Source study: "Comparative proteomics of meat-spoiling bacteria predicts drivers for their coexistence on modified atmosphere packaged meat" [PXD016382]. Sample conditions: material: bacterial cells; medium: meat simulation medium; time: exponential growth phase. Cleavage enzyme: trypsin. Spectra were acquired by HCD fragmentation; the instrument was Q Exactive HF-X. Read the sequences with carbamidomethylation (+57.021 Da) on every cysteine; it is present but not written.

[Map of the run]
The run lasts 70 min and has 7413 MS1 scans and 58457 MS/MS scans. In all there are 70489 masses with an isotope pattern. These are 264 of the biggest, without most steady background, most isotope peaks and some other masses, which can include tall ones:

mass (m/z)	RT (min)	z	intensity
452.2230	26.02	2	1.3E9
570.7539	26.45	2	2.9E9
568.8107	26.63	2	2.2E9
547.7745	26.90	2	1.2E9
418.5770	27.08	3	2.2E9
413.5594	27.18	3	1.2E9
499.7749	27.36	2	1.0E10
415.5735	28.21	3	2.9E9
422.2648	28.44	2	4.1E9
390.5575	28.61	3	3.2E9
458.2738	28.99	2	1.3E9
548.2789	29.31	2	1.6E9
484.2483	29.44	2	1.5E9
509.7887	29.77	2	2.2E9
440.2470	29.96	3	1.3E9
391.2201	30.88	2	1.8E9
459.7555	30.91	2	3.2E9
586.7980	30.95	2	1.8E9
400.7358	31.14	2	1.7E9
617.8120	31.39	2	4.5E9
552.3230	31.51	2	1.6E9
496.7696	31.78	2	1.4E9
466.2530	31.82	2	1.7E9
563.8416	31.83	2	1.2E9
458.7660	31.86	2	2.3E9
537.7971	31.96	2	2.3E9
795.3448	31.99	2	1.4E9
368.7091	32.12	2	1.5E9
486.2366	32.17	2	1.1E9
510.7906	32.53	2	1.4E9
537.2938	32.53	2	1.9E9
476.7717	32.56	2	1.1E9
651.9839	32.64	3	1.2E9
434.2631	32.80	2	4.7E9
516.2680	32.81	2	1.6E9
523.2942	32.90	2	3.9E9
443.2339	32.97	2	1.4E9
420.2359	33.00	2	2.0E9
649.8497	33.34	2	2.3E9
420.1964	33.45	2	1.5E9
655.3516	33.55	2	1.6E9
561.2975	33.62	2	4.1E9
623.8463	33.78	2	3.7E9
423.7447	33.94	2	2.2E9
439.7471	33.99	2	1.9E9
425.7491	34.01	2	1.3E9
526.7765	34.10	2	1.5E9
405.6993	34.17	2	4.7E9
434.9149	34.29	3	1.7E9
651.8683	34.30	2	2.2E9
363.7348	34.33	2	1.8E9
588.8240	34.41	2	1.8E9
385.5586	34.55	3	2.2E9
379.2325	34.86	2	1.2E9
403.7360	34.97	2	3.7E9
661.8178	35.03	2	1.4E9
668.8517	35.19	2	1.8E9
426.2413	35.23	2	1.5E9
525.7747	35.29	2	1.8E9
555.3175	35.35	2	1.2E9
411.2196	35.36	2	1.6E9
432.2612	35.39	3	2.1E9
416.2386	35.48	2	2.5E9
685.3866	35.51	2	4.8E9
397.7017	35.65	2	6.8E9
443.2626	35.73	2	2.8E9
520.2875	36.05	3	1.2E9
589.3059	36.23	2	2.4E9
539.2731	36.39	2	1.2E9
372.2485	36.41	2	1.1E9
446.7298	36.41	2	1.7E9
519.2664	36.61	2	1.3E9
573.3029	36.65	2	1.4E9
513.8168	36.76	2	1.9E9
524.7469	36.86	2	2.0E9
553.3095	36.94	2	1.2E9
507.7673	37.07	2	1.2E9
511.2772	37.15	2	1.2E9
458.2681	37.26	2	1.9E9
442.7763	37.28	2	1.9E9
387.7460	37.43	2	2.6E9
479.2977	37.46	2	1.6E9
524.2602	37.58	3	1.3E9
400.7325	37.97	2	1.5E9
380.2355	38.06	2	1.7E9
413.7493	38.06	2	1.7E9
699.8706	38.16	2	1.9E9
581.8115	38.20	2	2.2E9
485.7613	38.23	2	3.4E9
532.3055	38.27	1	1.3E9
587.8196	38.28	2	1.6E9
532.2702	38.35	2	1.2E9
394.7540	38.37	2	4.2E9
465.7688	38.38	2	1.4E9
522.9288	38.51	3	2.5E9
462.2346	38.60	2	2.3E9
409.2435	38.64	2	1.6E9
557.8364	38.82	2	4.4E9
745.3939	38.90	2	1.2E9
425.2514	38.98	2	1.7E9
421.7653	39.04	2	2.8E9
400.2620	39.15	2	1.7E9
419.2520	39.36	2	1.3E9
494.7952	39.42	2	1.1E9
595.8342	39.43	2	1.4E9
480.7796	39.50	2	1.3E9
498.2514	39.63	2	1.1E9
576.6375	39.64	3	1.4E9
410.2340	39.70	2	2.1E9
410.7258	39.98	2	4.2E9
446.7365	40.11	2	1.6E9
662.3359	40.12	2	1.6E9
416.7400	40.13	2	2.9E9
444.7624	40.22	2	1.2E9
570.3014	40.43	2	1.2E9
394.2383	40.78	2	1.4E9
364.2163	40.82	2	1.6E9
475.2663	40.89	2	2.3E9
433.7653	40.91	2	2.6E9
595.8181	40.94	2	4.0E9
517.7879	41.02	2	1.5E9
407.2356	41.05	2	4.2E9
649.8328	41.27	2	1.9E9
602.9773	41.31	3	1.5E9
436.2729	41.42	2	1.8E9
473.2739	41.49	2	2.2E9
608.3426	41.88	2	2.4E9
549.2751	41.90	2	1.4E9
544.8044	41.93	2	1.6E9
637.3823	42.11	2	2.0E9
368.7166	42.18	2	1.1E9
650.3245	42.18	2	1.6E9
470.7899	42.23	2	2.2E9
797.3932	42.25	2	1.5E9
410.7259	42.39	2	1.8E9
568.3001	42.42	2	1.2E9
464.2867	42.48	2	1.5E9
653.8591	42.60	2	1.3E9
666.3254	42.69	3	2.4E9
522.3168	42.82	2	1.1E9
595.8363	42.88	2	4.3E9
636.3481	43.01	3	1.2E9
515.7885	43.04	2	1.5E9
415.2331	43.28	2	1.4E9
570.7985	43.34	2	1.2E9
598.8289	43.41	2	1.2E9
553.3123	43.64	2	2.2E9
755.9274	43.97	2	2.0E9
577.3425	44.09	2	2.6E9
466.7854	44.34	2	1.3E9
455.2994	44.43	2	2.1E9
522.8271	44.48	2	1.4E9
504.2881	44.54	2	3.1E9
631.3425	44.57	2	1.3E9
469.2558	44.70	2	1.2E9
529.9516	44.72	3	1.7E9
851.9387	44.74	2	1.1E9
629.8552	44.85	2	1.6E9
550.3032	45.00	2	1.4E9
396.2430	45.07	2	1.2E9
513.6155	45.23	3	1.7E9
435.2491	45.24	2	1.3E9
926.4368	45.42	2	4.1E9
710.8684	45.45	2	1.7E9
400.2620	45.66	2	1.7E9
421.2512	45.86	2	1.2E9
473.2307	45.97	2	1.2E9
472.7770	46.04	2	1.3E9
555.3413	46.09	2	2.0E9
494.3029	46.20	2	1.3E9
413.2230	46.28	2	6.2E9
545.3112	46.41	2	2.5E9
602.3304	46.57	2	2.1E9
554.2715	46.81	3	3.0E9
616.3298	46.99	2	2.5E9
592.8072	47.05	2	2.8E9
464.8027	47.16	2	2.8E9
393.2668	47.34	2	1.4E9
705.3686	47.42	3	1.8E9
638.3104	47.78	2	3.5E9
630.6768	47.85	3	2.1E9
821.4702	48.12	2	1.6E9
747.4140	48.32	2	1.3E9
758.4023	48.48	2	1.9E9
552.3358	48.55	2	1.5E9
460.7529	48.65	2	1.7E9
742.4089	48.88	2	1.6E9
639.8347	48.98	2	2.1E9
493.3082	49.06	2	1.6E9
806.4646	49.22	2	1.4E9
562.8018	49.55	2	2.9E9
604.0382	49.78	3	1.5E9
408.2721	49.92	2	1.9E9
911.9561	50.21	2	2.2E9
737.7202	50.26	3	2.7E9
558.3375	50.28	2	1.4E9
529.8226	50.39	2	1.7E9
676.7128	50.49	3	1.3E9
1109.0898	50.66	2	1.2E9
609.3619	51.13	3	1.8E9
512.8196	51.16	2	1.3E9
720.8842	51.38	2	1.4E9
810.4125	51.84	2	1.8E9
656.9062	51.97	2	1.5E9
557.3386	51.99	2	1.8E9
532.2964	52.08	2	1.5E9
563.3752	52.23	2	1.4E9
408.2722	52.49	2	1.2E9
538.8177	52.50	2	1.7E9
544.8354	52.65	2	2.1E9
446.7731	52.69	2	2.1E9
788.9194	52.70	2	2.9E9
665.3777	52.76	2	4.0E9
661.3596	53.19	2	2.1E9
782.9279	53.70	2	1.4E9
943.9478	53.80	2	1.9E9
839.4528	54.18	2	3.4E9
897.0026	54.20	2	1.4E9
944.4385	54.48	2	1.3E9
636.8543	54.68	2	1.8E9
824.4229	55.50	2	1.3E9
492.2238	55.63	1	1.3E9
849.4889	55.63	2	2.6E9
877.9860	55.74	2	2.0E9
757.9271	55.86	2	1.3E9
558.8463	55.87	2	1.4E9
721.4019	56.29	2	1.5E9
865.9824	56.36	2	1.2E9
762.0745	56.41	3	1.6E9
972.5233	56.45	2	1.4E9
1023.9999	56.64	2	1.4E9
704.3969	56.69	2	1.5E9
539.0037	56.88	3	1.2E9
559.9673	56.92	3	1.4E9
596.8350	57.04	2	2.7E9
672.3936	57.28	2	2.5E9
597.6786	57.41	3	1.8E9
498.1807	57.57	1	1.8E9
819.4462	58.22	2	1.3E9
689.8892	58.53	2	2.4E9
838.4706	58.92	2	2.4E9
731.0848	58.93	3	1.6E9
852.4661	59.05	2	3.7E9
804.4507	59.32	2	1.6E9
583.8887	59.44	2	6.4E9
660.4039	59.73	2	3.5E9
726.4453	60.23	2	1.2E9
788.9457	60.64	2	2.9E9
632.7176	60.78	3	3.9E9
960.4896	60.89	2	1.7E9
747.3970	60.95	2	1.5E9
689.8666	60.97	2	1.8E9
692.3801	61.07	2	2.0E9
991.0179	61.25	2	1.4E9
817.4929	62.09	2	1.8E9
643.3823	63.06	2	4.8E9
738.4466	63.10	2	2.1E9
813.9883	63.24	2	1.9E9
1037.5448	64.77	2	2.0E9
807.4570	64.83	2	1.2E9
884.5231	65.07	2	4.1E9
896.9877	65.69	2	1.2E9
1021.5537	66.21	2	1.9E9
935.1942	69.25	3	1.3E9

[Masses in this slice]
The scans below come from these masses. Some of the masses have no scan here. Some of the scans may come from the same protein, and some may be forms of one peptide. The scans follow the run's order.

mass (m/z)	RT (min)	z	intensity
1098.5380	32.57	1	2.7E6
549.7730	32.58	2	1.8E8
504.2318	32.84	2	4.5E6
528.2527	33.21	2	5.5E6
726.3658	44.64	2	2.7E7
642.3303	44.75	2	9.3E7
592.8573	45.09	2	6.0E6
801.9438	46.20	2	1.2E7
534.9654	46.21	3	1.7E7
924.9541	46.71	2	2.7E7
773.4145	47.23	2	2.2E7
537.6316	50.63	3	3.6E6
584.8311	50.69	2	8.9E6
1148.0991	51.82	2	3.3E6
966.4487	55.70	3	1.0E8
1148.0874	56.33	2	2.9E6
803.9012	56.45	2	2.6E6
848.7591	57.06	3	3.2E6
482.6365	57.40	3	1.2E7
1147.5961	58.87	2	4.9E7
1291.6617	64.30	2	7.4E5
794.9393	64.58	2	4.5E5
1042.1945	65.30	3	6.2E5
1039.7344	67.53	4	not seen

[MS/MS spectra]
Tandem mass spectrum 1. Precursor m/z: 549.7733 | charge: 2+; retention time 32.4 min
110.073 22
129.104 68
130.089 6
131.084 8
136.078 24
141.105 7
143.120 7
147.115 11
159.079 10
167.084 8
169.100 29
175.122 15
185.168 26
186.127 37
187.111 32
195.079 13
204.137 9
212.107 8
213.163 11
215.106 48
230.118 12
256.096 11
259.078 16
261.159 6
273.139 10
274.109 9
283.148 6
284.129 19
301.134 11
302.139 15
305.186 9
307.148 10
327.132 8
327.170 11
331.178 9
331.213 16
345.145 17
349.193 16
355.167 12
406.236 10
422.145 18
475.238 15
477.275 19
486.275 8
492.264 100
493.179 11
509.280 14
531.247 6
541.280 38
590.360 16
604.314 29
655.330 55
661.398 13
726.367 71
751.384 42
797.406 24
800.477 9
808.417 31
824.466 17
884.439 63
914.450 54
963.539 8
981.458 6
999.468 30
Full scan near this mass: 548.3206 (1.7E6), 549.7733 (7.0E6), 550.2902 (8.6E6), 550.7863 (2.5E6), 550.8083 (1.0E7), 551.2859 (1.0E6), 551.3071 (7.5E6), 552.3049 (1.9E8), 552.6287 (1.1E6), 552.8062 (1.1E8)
What it could be: {"VDSAAYPGYR": "99%"}
Peaks accounted for:
492.264: y4
726.367: y6
884.439: y8
655.330: y5
215.106: b2
187.111: a2
999.468: y9
136.078: imm Y
797.406: y7
284.129: b3-H2O
345.145: int DSAA
175.122: y1
475.238: y4-NH3
302.139: b3
355.167: b4-H2O
230.118: int SAA
256.096: int DSA-H2O
274.109: int DSA
212.107: int SAA-H2O
981.458: y9-H2O
Apparently also in the isolation window: GKYFGTDGVR/2 at m/z 550.29, with b2 186.127, y3 331.213, b3 349.193, y6 604.314, y7 751.384, y8 914.450

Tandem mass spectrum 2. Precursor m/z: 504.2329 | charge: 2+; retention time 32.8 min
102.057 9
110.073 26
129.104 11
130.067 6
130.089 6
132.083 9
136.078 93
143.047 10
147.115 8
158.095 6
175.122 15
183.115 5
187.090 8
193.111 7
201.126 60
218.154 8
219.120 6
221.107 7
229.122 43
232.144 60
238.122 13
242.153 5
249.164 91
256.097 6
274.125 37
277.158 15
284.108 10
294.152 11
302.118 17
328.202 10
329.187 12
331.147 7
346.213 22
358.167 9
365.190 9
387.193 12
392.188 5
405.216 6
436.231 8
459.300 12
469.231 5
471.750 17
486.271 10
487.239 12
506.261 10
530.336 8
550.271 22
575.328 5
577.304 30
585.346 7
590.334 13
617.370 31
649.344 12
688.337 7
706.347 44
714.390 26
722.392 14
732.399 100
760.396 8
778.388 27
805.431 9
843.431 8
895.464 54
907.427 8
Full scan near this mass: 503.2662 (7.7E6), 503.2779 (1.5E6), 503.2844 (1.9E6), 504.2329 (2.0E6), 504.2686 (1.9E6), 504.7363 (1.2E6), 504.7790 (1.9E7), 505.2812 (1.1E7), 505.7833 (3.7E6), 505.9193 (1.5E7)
What it could be: {"DWEATTER": "90%"}
Peaks accounted for:
706.347: y6
274.125: a2
577.304: y5
302.118: b2
175.122: y1
506.261: y4
284.108: b2-H2O
102.057: imm E
688.337: y6-H2O
405.216: y3
158.095: y1-NH3

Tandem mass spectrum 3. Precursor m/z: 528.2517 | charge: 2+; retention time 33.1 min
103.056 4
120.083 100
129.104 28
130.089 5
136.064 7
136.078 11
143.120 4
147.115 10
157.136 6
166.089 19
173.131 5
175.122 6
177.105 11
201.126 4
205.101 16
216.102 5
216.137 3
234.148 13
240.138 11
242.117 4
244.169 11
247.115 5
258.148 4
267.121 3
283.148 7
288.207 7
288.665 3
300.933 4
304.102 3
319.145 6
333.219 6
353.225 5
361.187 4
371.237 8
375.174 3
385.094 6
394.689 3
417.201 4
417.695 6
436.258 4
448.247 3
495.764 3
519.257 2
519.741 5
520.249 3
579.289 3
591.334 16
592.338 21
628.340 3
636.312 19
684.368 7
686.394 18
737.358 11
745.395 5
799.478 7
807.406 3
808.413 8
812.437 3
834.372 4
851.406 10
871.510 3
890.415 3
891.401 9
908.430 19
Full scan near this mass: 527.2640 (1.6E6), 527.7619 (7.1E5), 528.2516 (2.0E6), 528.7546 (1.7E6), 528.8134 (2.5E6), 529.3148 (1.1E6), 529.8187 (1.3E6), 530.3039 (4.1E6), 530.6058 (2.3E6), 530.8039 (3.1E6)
What it could be: {"FGNTGMDVSK": "99%"}
Peaks accounted for:
120.083: imm F
129.104: y1-H2O
908.430: y9
636.312: y6
205.101: b2
234.148: y2
177.105: a2
737.358: y7
851.406: y8
147.115: y1
891.401: y9-NH3
333.219: y3
319.145: b3
417.695: y8-NH3 2+
519.741: precursor-NH3 2+
130.089: y1-NH3
216.102: int NT
417.201: y8-H2O 2+
834.372: y8-NH3
890.415: y9-H2O
579.289: y5
448.247: y4
216.137: y2-H2O
304.102: int GMD

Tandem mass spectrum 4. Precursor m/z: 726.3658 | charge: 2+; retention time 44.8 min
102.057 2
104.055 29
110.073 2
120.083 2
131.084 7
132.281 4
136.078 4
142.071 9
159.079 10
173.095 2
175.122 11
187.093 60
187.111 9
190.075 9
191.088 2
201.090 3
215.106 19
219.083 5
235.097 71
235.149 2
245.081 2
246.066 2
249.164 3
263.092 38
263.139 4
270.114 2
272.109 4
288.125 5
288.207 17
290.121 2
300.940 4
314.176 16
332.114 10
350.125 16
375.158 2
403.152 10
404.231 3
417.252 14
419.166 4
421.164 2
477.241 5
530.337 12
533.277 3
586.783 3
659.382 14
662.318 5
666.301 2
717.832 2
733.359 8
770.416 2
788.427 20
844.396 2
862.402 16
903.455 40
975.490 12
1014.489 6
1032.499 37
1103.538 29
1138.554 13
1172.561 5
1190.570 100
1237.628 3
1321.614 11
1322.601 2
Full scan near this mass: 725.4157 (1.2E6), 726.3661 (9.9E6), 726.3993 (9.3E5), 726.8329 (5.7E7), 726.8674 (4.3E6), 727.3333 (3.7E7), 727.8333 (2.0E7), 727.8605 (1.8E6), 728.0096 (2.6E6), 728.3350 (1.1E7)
What it could be: {"DVVYIEAEESAAR": "98%"}
Peaks accounted for:
215.106: b2
314.176: b3
862.402: y8
1138.554: y10
975.490: y9
175.122: y1
187.111: a2
733.359: y7
477.241: b4
662.318: y6
136.078: imm Y
533.277: y5
404.231: y4
1237.628: y11
844.396: y8-H2O
102.057: imm E
Apparently also in the isolation window: MMSAEDEEIELR/2 at m/z 726.83, with b2 263.092, y2 288.207, b3 350.125, y3 417.252, b4 421.164, y4 530.337, y5 659.382, y6 788.427, y7 903.455, y8 1032.499, y9 1103.538, y10 1190.570, y11 1321.614

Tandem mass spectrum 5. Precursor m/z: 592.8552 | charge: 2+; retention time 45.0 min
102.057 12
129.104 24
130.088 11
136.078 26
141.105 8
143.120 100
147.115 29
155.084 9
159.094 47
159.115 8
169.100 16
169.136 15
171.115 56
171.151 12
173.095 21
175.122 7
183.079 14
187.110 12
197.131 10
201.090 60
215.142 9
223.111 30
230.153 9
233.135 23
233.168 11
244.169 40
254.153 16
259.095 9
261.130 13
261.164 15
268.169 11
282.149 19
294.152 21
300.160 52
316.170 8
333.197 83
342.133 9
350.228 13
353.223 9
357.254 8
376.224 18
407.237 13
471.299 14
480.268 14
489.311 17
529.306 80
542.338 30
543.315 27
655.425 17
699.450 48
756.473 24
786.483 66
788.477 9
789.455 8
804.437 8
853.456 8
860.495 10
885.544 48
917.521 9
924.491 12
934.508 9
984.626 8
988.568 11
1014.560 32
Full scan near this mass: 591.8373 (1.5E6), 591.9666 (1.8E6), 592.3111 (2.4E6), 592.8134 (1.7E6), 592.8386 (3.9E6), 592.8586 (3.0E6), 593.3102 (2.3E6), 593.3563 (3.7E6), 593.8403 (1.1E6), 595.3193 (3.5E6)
What it could be: {"EAVVSPIIGATK": "99%"}
Peaks accounted for:
786.483: y8
201.090: b2
300.160: b3
699.450: y7
147.115: y1
129.104: y1-H2O
173.095: a2
282.149: b3-H2O
376.224: y4
489.311: y5
183.079: b2-H2O
471.299: y5-H2O
350.228: y7 2+
102.057: a1
130.088: y1-NH3
230.153: y2-H2O
984.626: y10

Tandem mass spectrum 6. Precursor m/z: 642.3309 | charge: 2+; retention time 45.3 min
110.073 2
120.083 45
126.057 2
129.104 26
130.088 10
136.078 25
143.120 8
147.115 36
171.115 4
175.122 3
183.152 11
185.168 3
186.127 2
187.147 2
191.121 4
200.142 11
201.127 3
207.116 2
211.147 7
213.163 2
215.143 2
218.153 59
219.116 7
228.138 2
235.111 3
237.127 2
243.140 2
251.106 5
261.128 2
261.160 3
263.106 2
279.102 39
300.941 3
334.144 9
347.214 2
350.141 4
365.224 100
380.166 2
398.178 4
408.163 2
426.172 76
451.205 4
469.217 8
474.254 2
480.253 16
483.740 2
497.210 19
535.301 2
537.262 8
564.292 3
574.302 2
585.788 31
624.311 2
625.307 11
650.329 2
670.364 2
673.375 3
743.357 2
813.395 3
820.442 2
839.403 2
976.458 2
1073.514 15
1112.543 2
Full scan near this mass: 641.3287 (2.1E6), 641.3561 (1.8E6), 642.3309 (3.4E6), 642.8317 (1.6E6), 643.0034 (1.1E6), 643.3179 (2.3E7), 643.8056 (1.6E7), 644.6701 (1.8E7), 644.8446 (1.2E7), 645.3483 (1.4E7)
What it could be: {"IPPYYDSMVAK": "99%"}
Peaks accounted for:
218.153: y2
147.115: y1
585.788: y10 2+
129.104: y1-H2O
136.078: imm Y
1073.514: y9
200.142: y2-H2O
183.152: a2
130.088: y1-NH3
537.262: y9 2+
211.147: b2
201.127: y2-NH3
813.395: y7
976.458: y8
535.301: y5
650.329: y6

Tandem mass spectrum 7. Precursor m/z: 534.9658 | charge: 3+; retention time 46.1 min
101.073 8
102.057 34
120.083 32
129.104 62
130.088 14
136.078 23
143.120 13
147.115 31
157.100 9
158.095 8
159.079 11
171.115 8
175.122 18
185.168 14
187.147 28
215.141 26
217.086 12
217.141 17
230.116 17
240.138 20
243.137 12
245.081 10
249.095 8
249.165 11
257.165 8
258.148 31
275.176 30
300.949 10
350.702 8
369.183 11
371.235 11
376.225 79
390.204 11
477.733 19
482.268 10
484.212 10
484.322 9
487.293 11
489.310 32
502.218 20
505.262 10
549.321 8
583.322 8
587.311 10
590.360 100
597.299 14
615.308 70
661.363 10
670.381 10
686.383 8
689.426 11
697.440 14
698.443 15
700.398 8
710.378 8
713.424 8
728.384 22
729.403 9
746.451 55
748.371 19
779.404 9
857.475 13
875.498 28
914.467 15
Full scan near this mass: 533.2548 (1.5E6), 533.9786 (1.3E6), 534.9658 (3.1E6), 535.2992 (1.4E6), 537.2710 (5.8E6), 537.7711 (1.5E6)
What it could be: {"DEKELIEGVTITQK": "99%"}
Peaks accounted for:
590.360: y5
376.225: y3
615.308: b5
129.104: y1-H2O
746.451: y7
102.057: imm E
489.310: y4
147.115: y1
258.148: y2-NH3
275.176: y2
187.147: int TI-CO
875.498: y8
215.141: int TI
502.218: b4
230.116: int TQ
914.467: b8
597.299: b5-H2O
130.088: y1-NH3
243.137: int EL
217.086: a2
371.235: int KEL
689.426: y6
484.212: b4-H2O
245.081: b2
587.311: a5
484.322: int KELI
157.100: int GV
257.165: y2-H2O
101.073: imm Q
710.378: b6-H2O

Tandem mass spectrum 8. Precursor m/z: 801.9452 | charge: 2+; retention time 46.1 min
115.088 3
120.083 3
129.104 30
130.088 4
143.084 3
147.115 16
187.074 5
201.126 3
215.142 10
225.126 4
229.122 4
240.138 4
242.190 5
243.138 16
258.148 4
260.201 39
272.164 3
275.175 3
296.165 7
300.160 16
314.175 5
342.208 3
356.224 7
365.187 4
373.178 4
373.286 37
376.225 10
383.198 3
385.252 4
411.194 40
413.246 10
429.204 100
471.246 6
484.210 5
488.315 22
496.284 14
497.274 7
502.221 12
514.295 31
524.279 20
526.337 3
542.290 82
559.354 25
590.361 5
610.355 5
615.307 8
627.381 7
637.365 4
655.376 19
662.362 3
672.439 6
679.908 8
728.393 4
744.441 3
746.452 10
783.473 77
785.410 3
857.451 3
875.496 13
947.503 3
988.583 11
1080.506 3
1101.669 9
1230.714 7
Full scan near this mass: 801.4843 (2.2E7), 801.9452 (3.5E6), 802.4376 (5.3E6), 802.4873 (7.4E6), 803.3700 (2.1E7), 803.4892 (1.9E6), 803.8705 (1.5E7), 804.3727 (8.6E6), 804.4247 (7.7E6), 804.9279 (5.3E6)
The same neutral mass as scan 7, in a different charge state and at about the same time. Recurring here: scan 7's b4, b5, y1, y2, y3, y5, y7 and y8.
What it could be: {"DEKELIEGVTITQK": "99%"}
Peaks accounted for:
129.104: y1-H2O
147.115: y1
875.496: y8
502.221: b4
988.583: y9
376.225: y3
746.452: y7
1101.669: y10
679.908: y12 2+
615.307: b5
1230.714: y11
590.361: y5
484.210: b4-H2O
258.148: y2-NH3
728.393: b6
130.088: y1-NH3
373.178: b3
275.175: y2

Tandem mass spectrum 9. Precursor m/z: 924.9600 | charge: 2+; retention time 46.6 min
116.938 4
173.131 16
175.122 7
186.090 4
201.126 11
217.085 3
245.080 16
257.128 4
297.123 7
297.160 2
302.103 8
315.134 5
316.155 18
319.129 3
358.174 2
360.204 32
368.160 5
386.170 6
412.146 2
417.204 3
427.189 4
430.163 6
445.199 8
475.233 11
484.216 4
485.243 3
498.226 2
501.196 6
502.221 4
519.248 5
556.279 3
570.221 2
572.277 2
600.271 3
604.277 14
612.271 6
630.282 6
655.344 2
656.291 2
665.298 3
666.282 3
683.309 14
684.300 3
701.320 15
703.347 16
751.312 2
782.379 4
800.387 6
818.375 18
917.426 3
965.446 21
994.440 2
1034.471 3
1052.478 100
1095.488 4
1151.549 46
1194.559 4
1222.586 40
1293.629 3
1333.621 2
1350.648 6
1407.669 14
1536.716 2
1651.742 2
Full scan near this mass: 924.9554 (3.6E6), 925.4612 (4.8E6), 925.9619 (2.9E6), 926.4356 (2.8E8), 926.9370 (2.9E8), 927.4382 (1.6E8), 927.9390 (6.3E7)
What it could be: {"GDNVAVVVTAATGETCER": "90%"}
Peaks accounted for:
175.122: y1
386.170: b4
368.160: b4-H2O
1095.488: y10
1194.559: y11
1293.629: y12
556.279: b6
994.440: y9
358.174: a4
751.312: y6
655.344: b7

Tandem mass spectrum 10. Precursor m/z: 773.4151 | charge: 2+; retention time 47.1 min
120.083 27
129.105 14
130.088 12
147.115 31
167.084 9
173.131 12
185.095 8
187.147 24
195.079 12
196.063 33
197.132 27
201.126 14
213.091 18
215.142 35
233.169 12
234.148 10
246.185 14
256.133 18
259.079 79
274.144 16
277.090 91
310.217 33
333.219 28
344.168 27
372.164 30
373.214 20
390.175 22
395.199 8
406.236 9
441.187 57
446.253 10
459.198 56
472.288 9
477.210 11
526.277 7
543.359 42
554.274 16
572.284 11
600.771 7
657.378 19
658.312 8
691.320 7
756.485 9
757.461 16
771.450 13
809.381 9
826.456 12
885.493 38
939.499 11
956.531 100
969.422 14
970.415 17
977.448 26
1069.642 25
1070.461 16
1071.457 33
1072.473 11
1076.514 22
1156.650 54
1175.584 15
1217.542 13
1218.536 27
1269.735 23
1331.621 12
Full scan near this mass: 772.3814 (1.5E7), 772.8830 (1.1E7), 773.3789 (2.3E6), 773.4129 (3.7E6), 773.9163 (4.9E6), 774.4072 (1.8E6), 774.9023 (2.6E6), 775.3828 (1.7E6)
What it could be: {"EM[+15.9949]ISIANNNPLSVK": "99%"}
Peaks accounted for:
956.531: y9
277.090: b2
259.079: b2-H2O
459.198: b4-H2O
1156.650: y11
543.359: y5
885.493: y8
147.115: y1
372.164: b3-H2O
333.219: y3
1269.735: y12
390.175: b3
213.091: b2-CH4SO
201.126: int IS
246.185: y2
129.105: y1-H2O
771.450: y7
130.088: y1-NH3
173.131: int IS-CO
477.210: b4
572.284: b5-H2O
939.499: y9-NH3
Apparently also in the isolation window: SSVVVVGTQWGDEGK/2 at m/z 774.40, with b3 274.144, b4 373.214, y6 691.320, y9 977.448, y10 1076.514, y11 1175.584

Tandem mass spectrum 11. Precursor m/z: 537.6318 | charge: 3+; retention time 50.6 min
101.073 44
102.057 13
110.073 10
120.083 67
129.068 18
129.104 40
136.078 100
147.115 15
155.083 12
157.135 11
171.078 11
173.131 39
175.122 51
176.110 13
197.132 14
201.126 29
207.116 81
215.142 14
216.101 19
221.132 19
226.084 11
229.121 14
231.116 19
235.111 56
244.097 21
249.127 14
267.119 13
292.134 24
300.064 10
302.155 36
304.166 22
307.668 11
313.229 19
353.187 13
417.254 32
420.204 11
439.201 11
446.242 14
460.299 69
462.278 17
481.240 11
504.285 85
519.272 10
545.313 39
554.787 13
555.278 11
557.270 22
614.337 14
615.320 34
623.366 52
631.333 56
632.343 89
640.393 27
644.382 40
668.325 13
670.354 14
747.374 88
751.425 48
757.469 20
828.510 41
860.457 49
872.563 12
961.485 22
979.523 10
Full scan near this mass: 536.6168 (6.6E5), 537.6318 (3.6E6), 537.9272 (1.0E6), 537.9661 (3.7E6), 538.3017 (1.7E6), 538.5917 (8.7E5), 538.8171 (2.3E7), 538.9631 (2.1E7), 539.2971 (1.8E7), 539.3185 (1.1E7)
What it could be: {"KALFYQLDQSLER": "99%"}
Peaks accounted for:
136.078: imm Y
632.343: y5
747.374: y6
504.285: y4
460.299: b4
120.083: imm F
623.366: b5
175.122: y1
860.457: y7
751.425: b6
101.073: imm Q
173.131: int SL-CO
615.320: y5-NH3
417.254: y3
201.126: int SL
292.134: int YQ
304.166: y2
244.097: int DQ
313.229: b3
216.101: int QS
614.337: y5-H2O
229.121: int LD
102.057: imm E
439.201: int FYQ
307.668: y5-H2O 2+

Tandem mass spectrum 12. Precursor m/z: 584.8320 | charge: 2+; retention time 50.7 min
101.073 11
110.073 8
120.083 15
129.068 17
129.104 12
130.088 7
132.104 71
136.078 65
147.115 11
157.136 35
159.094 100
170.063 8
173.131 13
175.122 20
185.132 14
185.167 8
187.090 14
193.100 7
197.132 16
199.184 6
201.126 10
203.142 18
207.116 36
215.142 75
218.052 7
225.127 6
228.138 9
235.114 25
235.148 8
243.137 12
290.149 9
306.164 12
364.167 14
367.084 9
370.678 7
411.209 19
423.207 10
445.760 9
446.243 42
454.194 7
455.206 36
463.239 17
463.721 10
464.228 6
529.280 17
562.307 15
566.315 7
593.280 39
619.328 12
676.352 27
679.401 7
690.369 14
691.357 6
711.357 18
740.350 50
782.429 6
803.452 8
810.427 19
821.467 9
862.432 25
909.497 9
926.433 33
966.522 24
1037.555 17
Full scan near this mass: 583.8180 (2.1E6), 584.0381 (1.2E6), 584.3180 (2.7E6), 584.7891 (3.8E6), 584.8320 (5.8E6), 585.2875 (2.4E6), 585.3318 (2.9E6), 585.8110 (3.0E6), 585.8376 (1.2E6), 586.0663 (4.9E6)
What it could be: {"AYLPHEVVGAI": "99%"}
Peaks accounted for:
132.104: y1
136.078: imm Y
446.243: b8-H2O 2+
207.116: a2
235.114: b2
966.522: b9
810.427: b7
711.357: b6
203.142: y2
463.239: int PHEV
1037.555: b10
562.307: int PHEVV
364.167: int PHE
185.132: y2-H2O
619.328: int PHEVVG
909.497: b8
228.138: int VGA
821.467: y8
110.073: imm H
803.452: y8-H2O
782.429: a7

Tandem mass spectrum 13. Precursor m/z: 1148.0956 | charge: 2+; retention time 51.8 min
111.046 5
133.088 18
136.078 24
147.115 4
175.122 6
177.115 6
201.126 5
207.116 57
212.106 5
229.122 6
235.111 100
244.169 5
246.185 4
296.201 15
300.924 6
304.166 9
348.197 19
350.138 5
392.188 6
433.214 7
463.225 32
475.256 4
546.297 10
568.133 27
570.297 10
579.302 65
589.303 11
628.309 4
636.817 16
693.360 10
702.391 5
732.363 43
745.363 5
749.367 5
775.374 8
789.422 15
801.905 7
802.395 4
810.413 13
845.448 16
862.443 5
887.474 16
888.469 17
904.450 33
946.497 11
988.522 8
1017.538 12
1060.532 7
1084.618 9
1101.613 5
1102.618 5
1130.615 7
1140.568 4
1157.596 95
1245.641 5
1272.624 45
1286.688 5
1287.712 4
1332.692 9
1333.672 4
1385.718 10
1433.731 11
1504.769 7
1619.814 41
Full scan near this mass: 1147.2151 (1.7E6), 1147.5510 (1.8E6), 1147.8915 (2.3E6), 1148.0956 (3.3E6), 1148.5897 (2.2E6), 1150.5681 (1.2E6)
What it could be: {"VTIYADQATSDLIN[+0.9840]SINNDVK": "99%"}
Peaks accounted for:
904.450: y8
136.078: imm Y
789.422: y7
296.201: b3-H2O
1017.538: y9
589.303: y5
1433.731: y13
1332.692: y12
1504.769: y14
1130.615: y10
862.443: b8
1245.641: y11
201.126: b2
702.391: y6
246.185: y2
147.115: y1
475.256: y4

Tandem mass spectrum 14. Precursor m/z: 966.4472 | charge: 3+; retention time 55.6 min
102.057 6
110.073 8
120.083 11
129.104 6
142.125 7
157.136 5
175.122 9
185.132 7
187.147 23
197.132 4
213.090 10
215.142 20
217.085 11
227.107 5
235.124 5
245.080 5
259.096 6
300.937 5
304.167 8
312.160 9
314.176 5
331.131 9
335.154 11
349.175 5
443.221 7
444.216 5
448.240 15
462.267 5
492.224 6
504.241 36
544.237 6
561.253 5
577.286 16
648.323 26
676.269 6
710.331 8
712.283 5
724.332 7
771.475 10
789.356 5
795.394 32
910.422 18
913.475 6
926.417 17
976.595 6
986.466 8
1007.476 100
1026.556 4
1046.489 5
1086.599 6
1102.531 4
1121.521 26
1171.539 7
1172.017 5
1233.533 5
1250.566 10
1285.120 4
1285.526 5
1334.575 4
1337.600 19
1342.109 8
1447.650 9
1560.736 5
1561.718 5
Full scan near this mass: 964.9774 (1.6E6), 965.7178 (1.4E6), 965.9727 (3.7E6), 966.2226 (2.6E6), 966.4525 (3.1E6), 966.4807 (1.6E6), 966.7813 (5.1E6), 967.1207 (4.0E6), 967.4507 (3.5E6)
What it could be: {"LTDCDAIHPGYGFLSENPDFAEICR": "99%"}
Peaks accounted for:
1007.476: y8
504.241: y8 2+
795.394: y6
648.323: y5
1121.521: y9
187.147: a2
215.142: b2
1337.600: y11
910.422: y7
926.417: b8
577.286: y4
448.240: y3
335.154: y2
217.085: int TD
120.083: imm F
213.090: int PD
1250.566: y10
1447.650: b13
331.131: int SEN
312.160: b3-H2O
175.122: y1
110.073: imm H
1342.109: y23 2+
986.466: y17 2+
724.332: b13 2+
185.132: int AI
676.269: b6
102.057: imm E
1560.736: b14
1233.533: y10-NH3
235.124: int HP
314.176: int AEI
157.136: int AI-CO
789.356: b7
1046.489: y18-NH3 2+
444.216: int LSEN
1102.531: y19-H2O 2+
197.132: b2-H2O

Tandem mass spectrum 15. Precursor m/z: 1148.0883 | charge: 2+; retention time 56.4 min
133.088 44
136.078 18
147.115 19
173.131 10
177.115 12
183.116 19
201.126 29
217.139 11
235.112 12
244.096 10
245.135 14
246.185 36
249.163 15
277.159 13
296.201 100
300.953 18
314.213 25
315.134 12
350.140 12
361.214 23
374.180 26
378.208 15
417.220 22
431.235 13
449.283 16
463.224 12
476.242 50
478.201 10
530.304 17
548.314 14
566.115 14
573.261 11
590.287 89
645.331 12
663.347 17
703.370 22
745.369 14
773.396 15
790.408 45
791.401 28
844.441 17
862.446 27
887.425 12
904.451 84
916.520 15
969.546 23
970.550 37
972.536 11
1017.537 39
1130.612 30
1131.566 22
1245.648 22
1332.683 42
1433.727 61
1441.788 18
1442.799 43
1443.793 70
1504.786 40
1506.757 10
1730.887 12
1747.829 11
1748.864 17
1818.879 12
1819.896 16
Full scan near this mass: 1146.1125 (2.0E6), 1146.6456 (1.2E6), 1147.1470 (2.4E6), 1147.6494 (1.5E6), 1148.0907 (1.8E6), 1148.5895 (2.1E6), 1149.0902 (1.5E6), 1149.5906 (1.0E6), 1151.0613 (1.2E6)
The same precursor as scan 13, but 5 min later. A modification may sit on another residue here, which would move the fragments between the two sites. Recurring here: scan 13's y2, y8, y9, y10, y11, y12, y13 and y14.
What it could be: {"VTIYADQATSDLINSINN[+0.9840]DVK": "98%"}
Peaks accounted for:
296.201: b3-H2O
590.287: y5
904.451: y8
1433.727: y13
476.242: y4
790.408: y7
1332.683: y12
1504.786: y14
1017.537: y9
246.185: y2
1130.612: y10
201.126: b2
791.401: b7
862.446: b8
314.213: b3
361.214: y3
1245.648: y11
703.370: y6
147.115: y1
183.116: b2-H2O
136.078: imm Y
844.441: b8-H2O
663.347: b6
530.304: b5-H2O
1819.896: y17 isotope
378.208: int TIY
249.163: int IY-CO
773.396: b7-H2O
548.314: b5
277.159: int IY
350.140: int YAD
463.224: int IYAD
315.134: int ADQ
1818.879: y17
887.425: y8-NH3
235.112: int YA
645.331: b6-H2O
1747.829: y16
573.261: y5-NH3
173.131: a2
244.096: int DQ
478.201: int YADQ

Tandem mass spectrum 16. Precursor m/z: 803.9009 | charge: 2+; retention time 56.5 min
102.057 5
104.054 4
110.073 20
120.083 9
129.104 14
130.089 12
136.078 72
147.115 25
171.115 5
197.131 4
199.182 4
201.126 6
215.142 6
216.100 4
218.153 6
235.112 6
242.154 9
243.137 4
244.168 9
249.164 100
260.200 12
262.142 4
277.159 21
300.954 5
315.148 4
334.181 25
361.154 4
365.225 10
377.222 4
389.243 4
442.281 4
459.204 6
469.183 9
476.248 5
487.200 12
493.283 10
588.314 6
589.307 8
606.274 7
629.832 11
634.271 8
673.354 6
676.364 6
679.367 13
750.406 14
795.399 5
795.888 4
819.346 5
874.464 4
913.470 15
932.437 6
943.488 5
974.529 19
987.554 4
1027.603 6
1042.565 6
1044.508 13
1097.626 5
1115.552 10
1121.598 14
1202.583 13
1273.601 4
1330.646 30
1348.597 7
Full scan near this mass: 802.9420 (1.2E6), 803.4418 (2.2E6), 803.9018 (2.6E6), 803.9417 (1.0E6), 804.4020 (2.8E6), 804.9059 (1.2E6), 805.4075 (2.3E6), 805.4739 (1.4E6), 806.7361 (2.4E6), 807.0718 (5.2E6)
What it could be: {"YIGASAMYAWQFAK": "99%"}
Peaks accounted for:
249.164: a2
136.078: imm Y
1330.646: y12
334.181: b3
147.115: y1
277.159: b2
913.470: y7
129.104: y1-H2O
750.406: y6
1044.508: y8
679.367: y5
1202.583: y10
130.089: y1-NH3
365.225: y3
493.283: y4
1115.552: y9
120.083: imm F
242.154: int IGA
235.112: int YA
218.153: y2
201.126: y2-NH3
171.115: int IG
216.100: int GAS
315.148: int WQ
104.054: imm M

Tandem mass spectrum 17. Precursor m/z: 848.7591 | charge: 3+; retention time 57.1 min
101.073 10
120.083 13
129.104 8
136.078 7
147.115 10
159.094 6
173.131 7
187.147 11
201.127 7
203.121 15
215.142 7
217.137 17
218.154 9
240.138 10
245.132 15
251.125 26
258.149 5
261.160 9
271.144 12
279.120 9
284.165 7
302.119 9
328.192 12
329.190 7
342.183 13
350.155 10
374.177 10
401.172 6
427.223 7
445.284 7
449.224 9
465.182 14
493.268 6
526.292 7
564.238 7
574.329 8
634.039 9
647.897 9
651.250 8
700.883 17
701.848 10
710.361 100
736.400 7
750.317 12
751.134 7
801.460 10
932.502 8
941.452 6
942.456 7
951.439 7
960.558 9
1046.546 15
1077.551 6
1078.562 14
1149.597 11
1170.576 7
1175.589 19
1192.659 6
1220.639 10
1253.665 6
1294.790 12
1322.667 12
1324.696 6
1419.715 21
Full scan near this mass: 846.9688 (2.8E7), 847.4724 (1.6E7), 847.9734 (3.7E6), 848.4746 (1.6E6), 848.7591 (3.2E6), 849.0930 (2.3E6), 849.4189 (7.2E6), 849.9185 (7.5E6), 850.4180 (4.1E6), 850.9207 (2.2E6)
What it could be: {"AAQAVNYSGAGTIEFIFDYHQNK": "60%"}
Peaks accounted for:
120.083: imm F
342.183: b4
271.144: b3
101.073: imm Q
147.115: y1
261.160: y2
129.104: y1-H2O
951.439: y7
136.078: imm Y
Apparently also in the isolation window: FMPFENMNIEQVAK/2 at m/z 849.42, with y2 218.154, b2 279.120, y4 445.284, y5 574.329, y7 801.460, y8 932.502, y9 1046.546, y10 1175.589, y11 1322.667, y12 1419.715

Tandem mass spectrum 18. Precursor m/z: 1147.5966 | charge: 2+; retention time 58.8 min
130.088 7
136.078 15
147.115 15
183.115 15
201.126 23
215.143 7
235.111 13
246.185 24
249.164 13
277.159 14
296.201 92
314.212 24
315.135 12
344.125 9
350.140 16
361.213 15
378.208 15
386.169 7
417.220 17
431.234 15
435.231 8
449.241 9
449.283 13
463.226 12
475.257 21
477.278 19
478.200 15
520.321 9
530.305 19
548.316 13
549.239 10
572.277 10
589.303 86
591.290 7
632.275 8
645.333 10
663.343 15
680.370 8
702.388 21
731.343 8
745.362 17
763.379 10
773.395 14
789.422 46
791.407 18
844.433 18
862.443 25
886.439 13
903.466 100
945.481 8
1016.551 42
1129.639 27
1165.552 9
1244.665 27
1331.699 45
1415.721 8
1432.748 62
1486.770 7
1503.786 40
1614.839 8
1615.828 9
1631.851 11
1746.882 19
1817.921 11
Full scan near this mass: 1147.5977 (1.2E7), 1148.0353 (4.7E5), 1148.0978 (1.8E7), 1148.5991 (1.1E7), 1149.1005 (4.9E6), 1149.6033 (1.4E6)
Against scan 15, the neutral mass is about 0.98 Da lighter. The peaks in common include scan 15's b3, b5, b6, b7, b8, y1, y2 and y3. Moved by the same mass: that scan's y4 to 475.257, y5 to 589.303, y6 to 702.388, y7 to 789.422, y8 to 903.466.
What it could be: {"VTIYADQATSDLINSINNDVK": "99%"}
Peaks accounted for:
903.466: y8
296.201: b3-H2O
589.303: y5
1432.748: y13
789.422: y7
1331.699: y12
1016.551: y9
1503.786: y14
1129.639: y10
1244.665: y11
862.443: b8
246.185: y2
314.212: b3
201.126: b2
475.257: y4
702.388: y6
530.305: b5-H2O
1746.882: y16
477.278: b4
844.433: b8-H2O
791.407: b7
350.140: int YAD
478.200: int YADQ
663.343: b6
136.078: imm Y
183.115: b2-H2O
361.213: y3
147.115: y1
378.208: int TIY
277.159: int IY
773.395: b7-H2O
449.283: a4
886.439: y8-NH3
235.111: int YA
548.316: b5
249.164: int IY-CO
315.135: int ADQ
463.226: int IYAD
1631.851: y15
1817.921: y17
572.277: y5-NH3
645.333: b6-H2O
344.125: int NND
520.321: a5
1165.552: b11
1415.721: y13-NH3
945.481: b9-H2O
130.088: y1-NH3
1486.770: y14-NH3
386.169: int ADQA
215.143: int TI

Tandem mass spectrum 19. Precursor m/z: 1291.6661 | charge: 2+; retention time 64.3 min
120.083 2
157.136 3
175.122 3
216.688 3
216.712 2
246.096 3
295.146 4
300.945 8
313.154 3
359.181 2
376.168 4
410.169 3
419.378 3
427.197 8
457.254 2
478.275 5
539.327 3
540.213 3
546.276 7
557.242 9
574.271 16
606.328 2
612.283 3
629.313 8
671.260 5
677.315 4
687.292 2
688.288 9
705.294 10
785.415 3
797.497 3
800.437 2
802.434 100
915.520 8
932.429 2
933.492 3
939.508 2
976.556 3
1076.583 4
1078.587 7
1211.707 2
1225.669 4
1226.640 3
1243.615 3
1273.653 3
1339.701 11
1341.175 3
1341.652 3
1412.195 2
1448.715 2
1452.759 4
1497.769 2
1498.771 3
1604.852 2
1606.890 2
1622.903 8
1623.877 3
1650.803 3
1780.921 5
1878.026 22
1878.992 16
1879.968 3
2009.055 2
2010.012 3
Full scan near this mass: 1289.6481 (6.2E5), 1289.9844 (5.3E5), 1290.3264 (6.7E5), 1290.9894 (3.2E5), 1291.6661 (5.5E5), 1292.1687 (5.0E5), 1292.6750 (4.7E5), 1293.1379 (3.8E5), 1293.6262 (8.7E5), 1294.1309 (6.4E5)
What it could be: {"PTNNFMPSAGLINFYLPPGGYGVR": "90%"}
Peaks accounted for:
802.434: y8
1878.026: y18
574.271: b5
1339.701: y12
705.294: b6
688.288: b6-NH3
557.242: b5-NH3
427.197: b4
915.520: y9
1622.903: y15
1078.587: y10
546.276: a5
1780.921: y17
376.168: int NNF
1452.759: y13
677.315: a6
1225.669: y11
295.146: b3-H2O
1243.615: b12
313.154: b3
785.415: y8-NH3
539.327: int PSAGLI
410.169: b4-NH3
1650.803: b15-NH3
175.122: y1
120.083: imm F
687.292: b6-H2O
2009.055: y19
939.508: y18 2+

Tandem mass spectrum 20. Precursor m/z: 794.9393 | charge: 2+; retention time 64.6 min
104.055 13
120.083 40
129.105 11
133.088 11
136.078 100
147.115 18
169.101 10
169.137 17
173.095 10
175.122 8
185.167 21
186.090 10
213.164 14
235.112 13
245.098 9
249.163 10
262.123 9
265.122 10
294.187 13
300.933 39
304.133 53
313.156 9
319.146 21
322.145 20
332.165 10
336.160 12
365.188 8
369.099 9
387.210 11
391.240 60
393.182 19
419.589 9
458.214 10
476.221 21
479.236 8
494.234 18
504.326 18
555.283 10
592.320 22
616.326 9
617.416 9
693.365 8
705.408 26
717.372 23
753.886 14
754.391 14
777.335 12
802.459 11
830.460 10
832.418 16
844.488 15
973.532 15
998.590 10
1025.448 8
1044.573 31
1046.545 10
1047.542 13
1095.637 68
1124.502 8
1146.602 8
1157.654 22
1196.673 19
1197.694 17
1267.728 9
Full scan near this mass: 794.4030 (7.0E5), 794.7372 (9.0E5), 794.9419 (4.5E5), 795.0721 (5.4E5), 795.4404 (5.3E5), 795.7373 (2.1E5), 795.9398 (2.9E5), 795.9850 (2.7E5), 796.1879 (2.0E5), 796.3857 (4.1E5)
What it could be: {"GTYATPYAFLLPFK": "99%"}
Peaks accounted for:
136.078: imm Y
1095.637: y9
391.240: y3
304.133: b3-H2O
120.083: imm F
705.408: int PYAFLL
592.320: int PYAFL
476.221: b5-H2O
322.145: b3
1196.673: y10
393.182: b4
147.115: y1
494.234: b5
504.326: y4
294.187: y2
235.112: int YA
336.160: int TYA
129.105: y1-H2O
265.122: int TY
173.095: int AT
332.165: int PYA
998.590: y8
1267.728: y11
617.416: y5
365.188: a4
479.236: int PYAF

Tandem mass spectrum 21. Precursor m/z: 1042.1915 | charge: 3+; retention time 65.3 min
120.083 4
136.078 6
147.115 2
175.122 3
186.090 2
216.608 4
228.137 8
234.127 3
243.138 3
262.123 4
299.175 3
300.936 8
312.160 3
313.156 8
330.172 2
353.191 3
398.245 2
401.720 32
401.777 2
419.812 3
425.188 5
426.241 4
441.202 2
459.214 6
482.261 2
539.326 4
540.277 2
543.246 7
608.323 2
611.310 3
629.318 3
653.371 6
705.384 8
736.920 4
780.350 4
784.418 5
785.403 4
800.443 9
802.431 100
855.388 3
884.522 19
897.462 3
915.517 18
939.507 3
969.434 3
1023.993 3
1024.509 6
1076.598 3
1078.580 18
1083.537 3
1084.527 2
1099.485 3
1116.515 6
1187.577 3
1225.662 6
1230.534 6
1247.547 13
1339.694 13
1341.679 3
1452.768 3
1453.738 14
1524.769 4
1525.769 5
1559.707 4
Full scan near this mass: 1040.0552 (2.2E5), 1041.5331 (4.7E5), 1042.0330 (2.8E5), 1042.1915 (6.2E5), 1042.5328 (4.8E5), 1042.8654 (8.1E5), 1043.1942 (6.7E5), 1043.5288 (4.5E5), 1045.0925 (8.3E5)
Relative to scan 19, this peptide measures about 542.24 Da heavier. Recurring here: that scan's y1, y8, y9, y10, y11, y12, y13 and y18 2+. Shifted by that mass: that scan's b3 to 855.388 (b8 here), b4 to 969.434 (b9 here), b5 to 1116.515 (b10 here), b6 to 1247.547 (b11 here).
What it could be: {"INAEDPTNNFMPSAGLINFYLPPGGYGVR": "99%"}
Peaks accounted for:
802.431: y8
401.720: y8 2+
1078.580: y10
915.517: y9
1247.547: b11
1339.694: y12
705.384: y7
313.156: int PTN
228.137: b2
543.246: b5
1225.662: y11
1116.515: b10
136.078: imm Y
1230.534: b11-NH3
425.188: int NFY
120.083: imm F
539.326: int PSAGLI
785.403: y8-NH3
426.241: int PSAGL
1559.707: b15
262.123: int NF
234.127: int NF-CO
1099.485: b10-NH3
353.191: y7 2+
175.122: y1
855.388: b8
299.175: b3
1452.768: y13
939.507: y18 2+
969.434: b9
608.323: y6
186.090: int NA
398.245: int GLIN
Apparently also in the isolation window: ESLEVAPAVAEYLTFDAEK/2 at m/z 1041.53, with y1 147.115, b3 330.172, b4 459.214, b6 629.318, y13 1453.738, y14 1524.769

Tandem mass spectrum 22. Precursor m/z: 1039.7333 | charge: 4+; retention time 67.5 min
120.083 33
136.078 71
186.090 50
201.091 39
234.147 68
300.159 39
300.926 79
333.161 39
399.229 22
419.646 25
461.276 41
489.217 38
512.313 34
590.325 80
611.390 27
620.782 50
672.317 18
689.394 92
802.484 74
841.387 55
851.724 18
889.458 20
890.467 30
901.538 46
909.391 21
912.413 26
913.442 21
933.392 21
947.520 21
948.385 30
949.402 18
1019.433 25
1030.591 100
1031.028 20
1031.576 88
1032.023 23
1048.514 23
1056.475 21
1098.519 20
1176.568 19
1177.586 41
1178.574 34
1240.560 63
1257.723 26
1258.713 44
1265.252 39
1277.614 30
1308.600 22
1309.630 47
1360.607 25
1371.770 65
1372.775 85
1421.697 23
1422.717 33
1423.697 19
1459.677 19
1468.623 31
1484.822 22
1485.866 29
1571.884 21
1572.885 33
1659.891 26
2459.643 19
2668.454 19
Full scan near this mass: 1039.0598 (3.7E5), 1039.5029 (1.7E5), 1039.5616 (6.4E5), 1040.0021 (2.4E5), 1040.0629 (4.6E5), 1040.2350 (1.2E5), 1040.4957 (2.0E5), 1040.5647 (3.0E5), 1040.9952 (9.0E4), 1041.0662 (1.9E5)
What it could be: unassigned

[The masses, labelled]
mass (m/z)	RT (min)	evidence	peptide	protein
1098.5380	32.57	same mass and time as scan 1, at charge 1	VDSAAYPGYR	accC
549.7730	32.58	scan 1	VDSAAYPGYR	accC
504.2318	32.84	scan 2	DWEATTER	Aldo/keto reductase (A0A1D2KZR4)
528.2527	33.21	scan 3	FGNTGMDVSK	Aldo/keto reductase (A0A1D2KZR4)
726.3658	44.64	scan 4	DVVYIEAEESAAR	ileS
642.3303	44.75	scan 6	IPPYYDSMVAK	accC
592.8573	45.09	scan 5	EAVVSPIIGATK	Aldo/keto reductase (A0A1D2KZR4)
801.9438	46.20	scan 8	DEKELIEGVTITQK	accC
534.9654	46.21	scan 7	DEKELIEGVTITQK	accC
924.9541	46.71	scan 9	GDNVAVVVTAATGETCER	ileS
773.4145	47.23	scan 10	EM[+15.9949]ISIANNNPLSVK	accC
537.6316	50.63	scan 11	KALFYQLDQSLER	Aldo/keto reductase (A0A1D2KZR4)
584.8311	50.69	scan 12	AYLPHEVVGAI	Aldo/keto reductase (A0A1D2KZR4)
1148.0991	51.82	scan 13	VTIYADQATSDLIN[+0.9840]SINNDVK	ileS
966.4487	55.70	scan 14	LTDCDAIHPGYGFLSENPDFAEICR	accC
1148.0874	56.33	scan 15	VTIYADQATSDLINSINN[+0.9840]DVK	ileS
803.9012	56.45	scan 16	YIGASAMYAWQFAK	Aldo/keto reductase (A0A1D2KZR4)
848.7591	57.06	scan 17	AAQAVNYSGAGTIEFIFDYHQNK (uncertain)	accC, if the peptide is right
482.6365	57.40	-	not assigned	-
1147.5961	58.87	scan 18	VTIYADQATSDLINSINNDVK	ileS
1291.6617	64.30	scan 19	PTNNFMPSAGLINFYLPPGGYGVR	accC
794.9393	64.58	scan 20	GTYATPYAFLLPFK	atpB
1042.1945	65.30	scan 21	INAEDPTNNFMPSAGLINFYLPPGGYGVR	accC
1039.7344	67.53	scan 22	not assigned	-

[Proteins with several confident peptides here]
- Scans 1, 6, 7, 8, 10, 14, 19 and 21: 7 peptides of Biotin carboxylase (accC, A0A1D2KVA8). These scans cover residues 72-96, 173-186, 312-325 and 340-389 of its 452 residues. Scan 17 may belong here too.
- Scans 2, 3, 5, 11, 12 and 16: 6 peptides of Aldo/keto reductase (CNY62_11920, A0A1D2KZR4). These scans cover residues 6-15, 105-117, 155-168, 224-231, 279-290 and 316-326 of its 326 residues.
- Scans 4, 9, 13, 15 and 18: 3 peptides of Isoleucine--tRNA ligase (ileS, A0A1D2JR27). These scans cover residues 724-736, 829-849 and 873-890 of its 926 residues.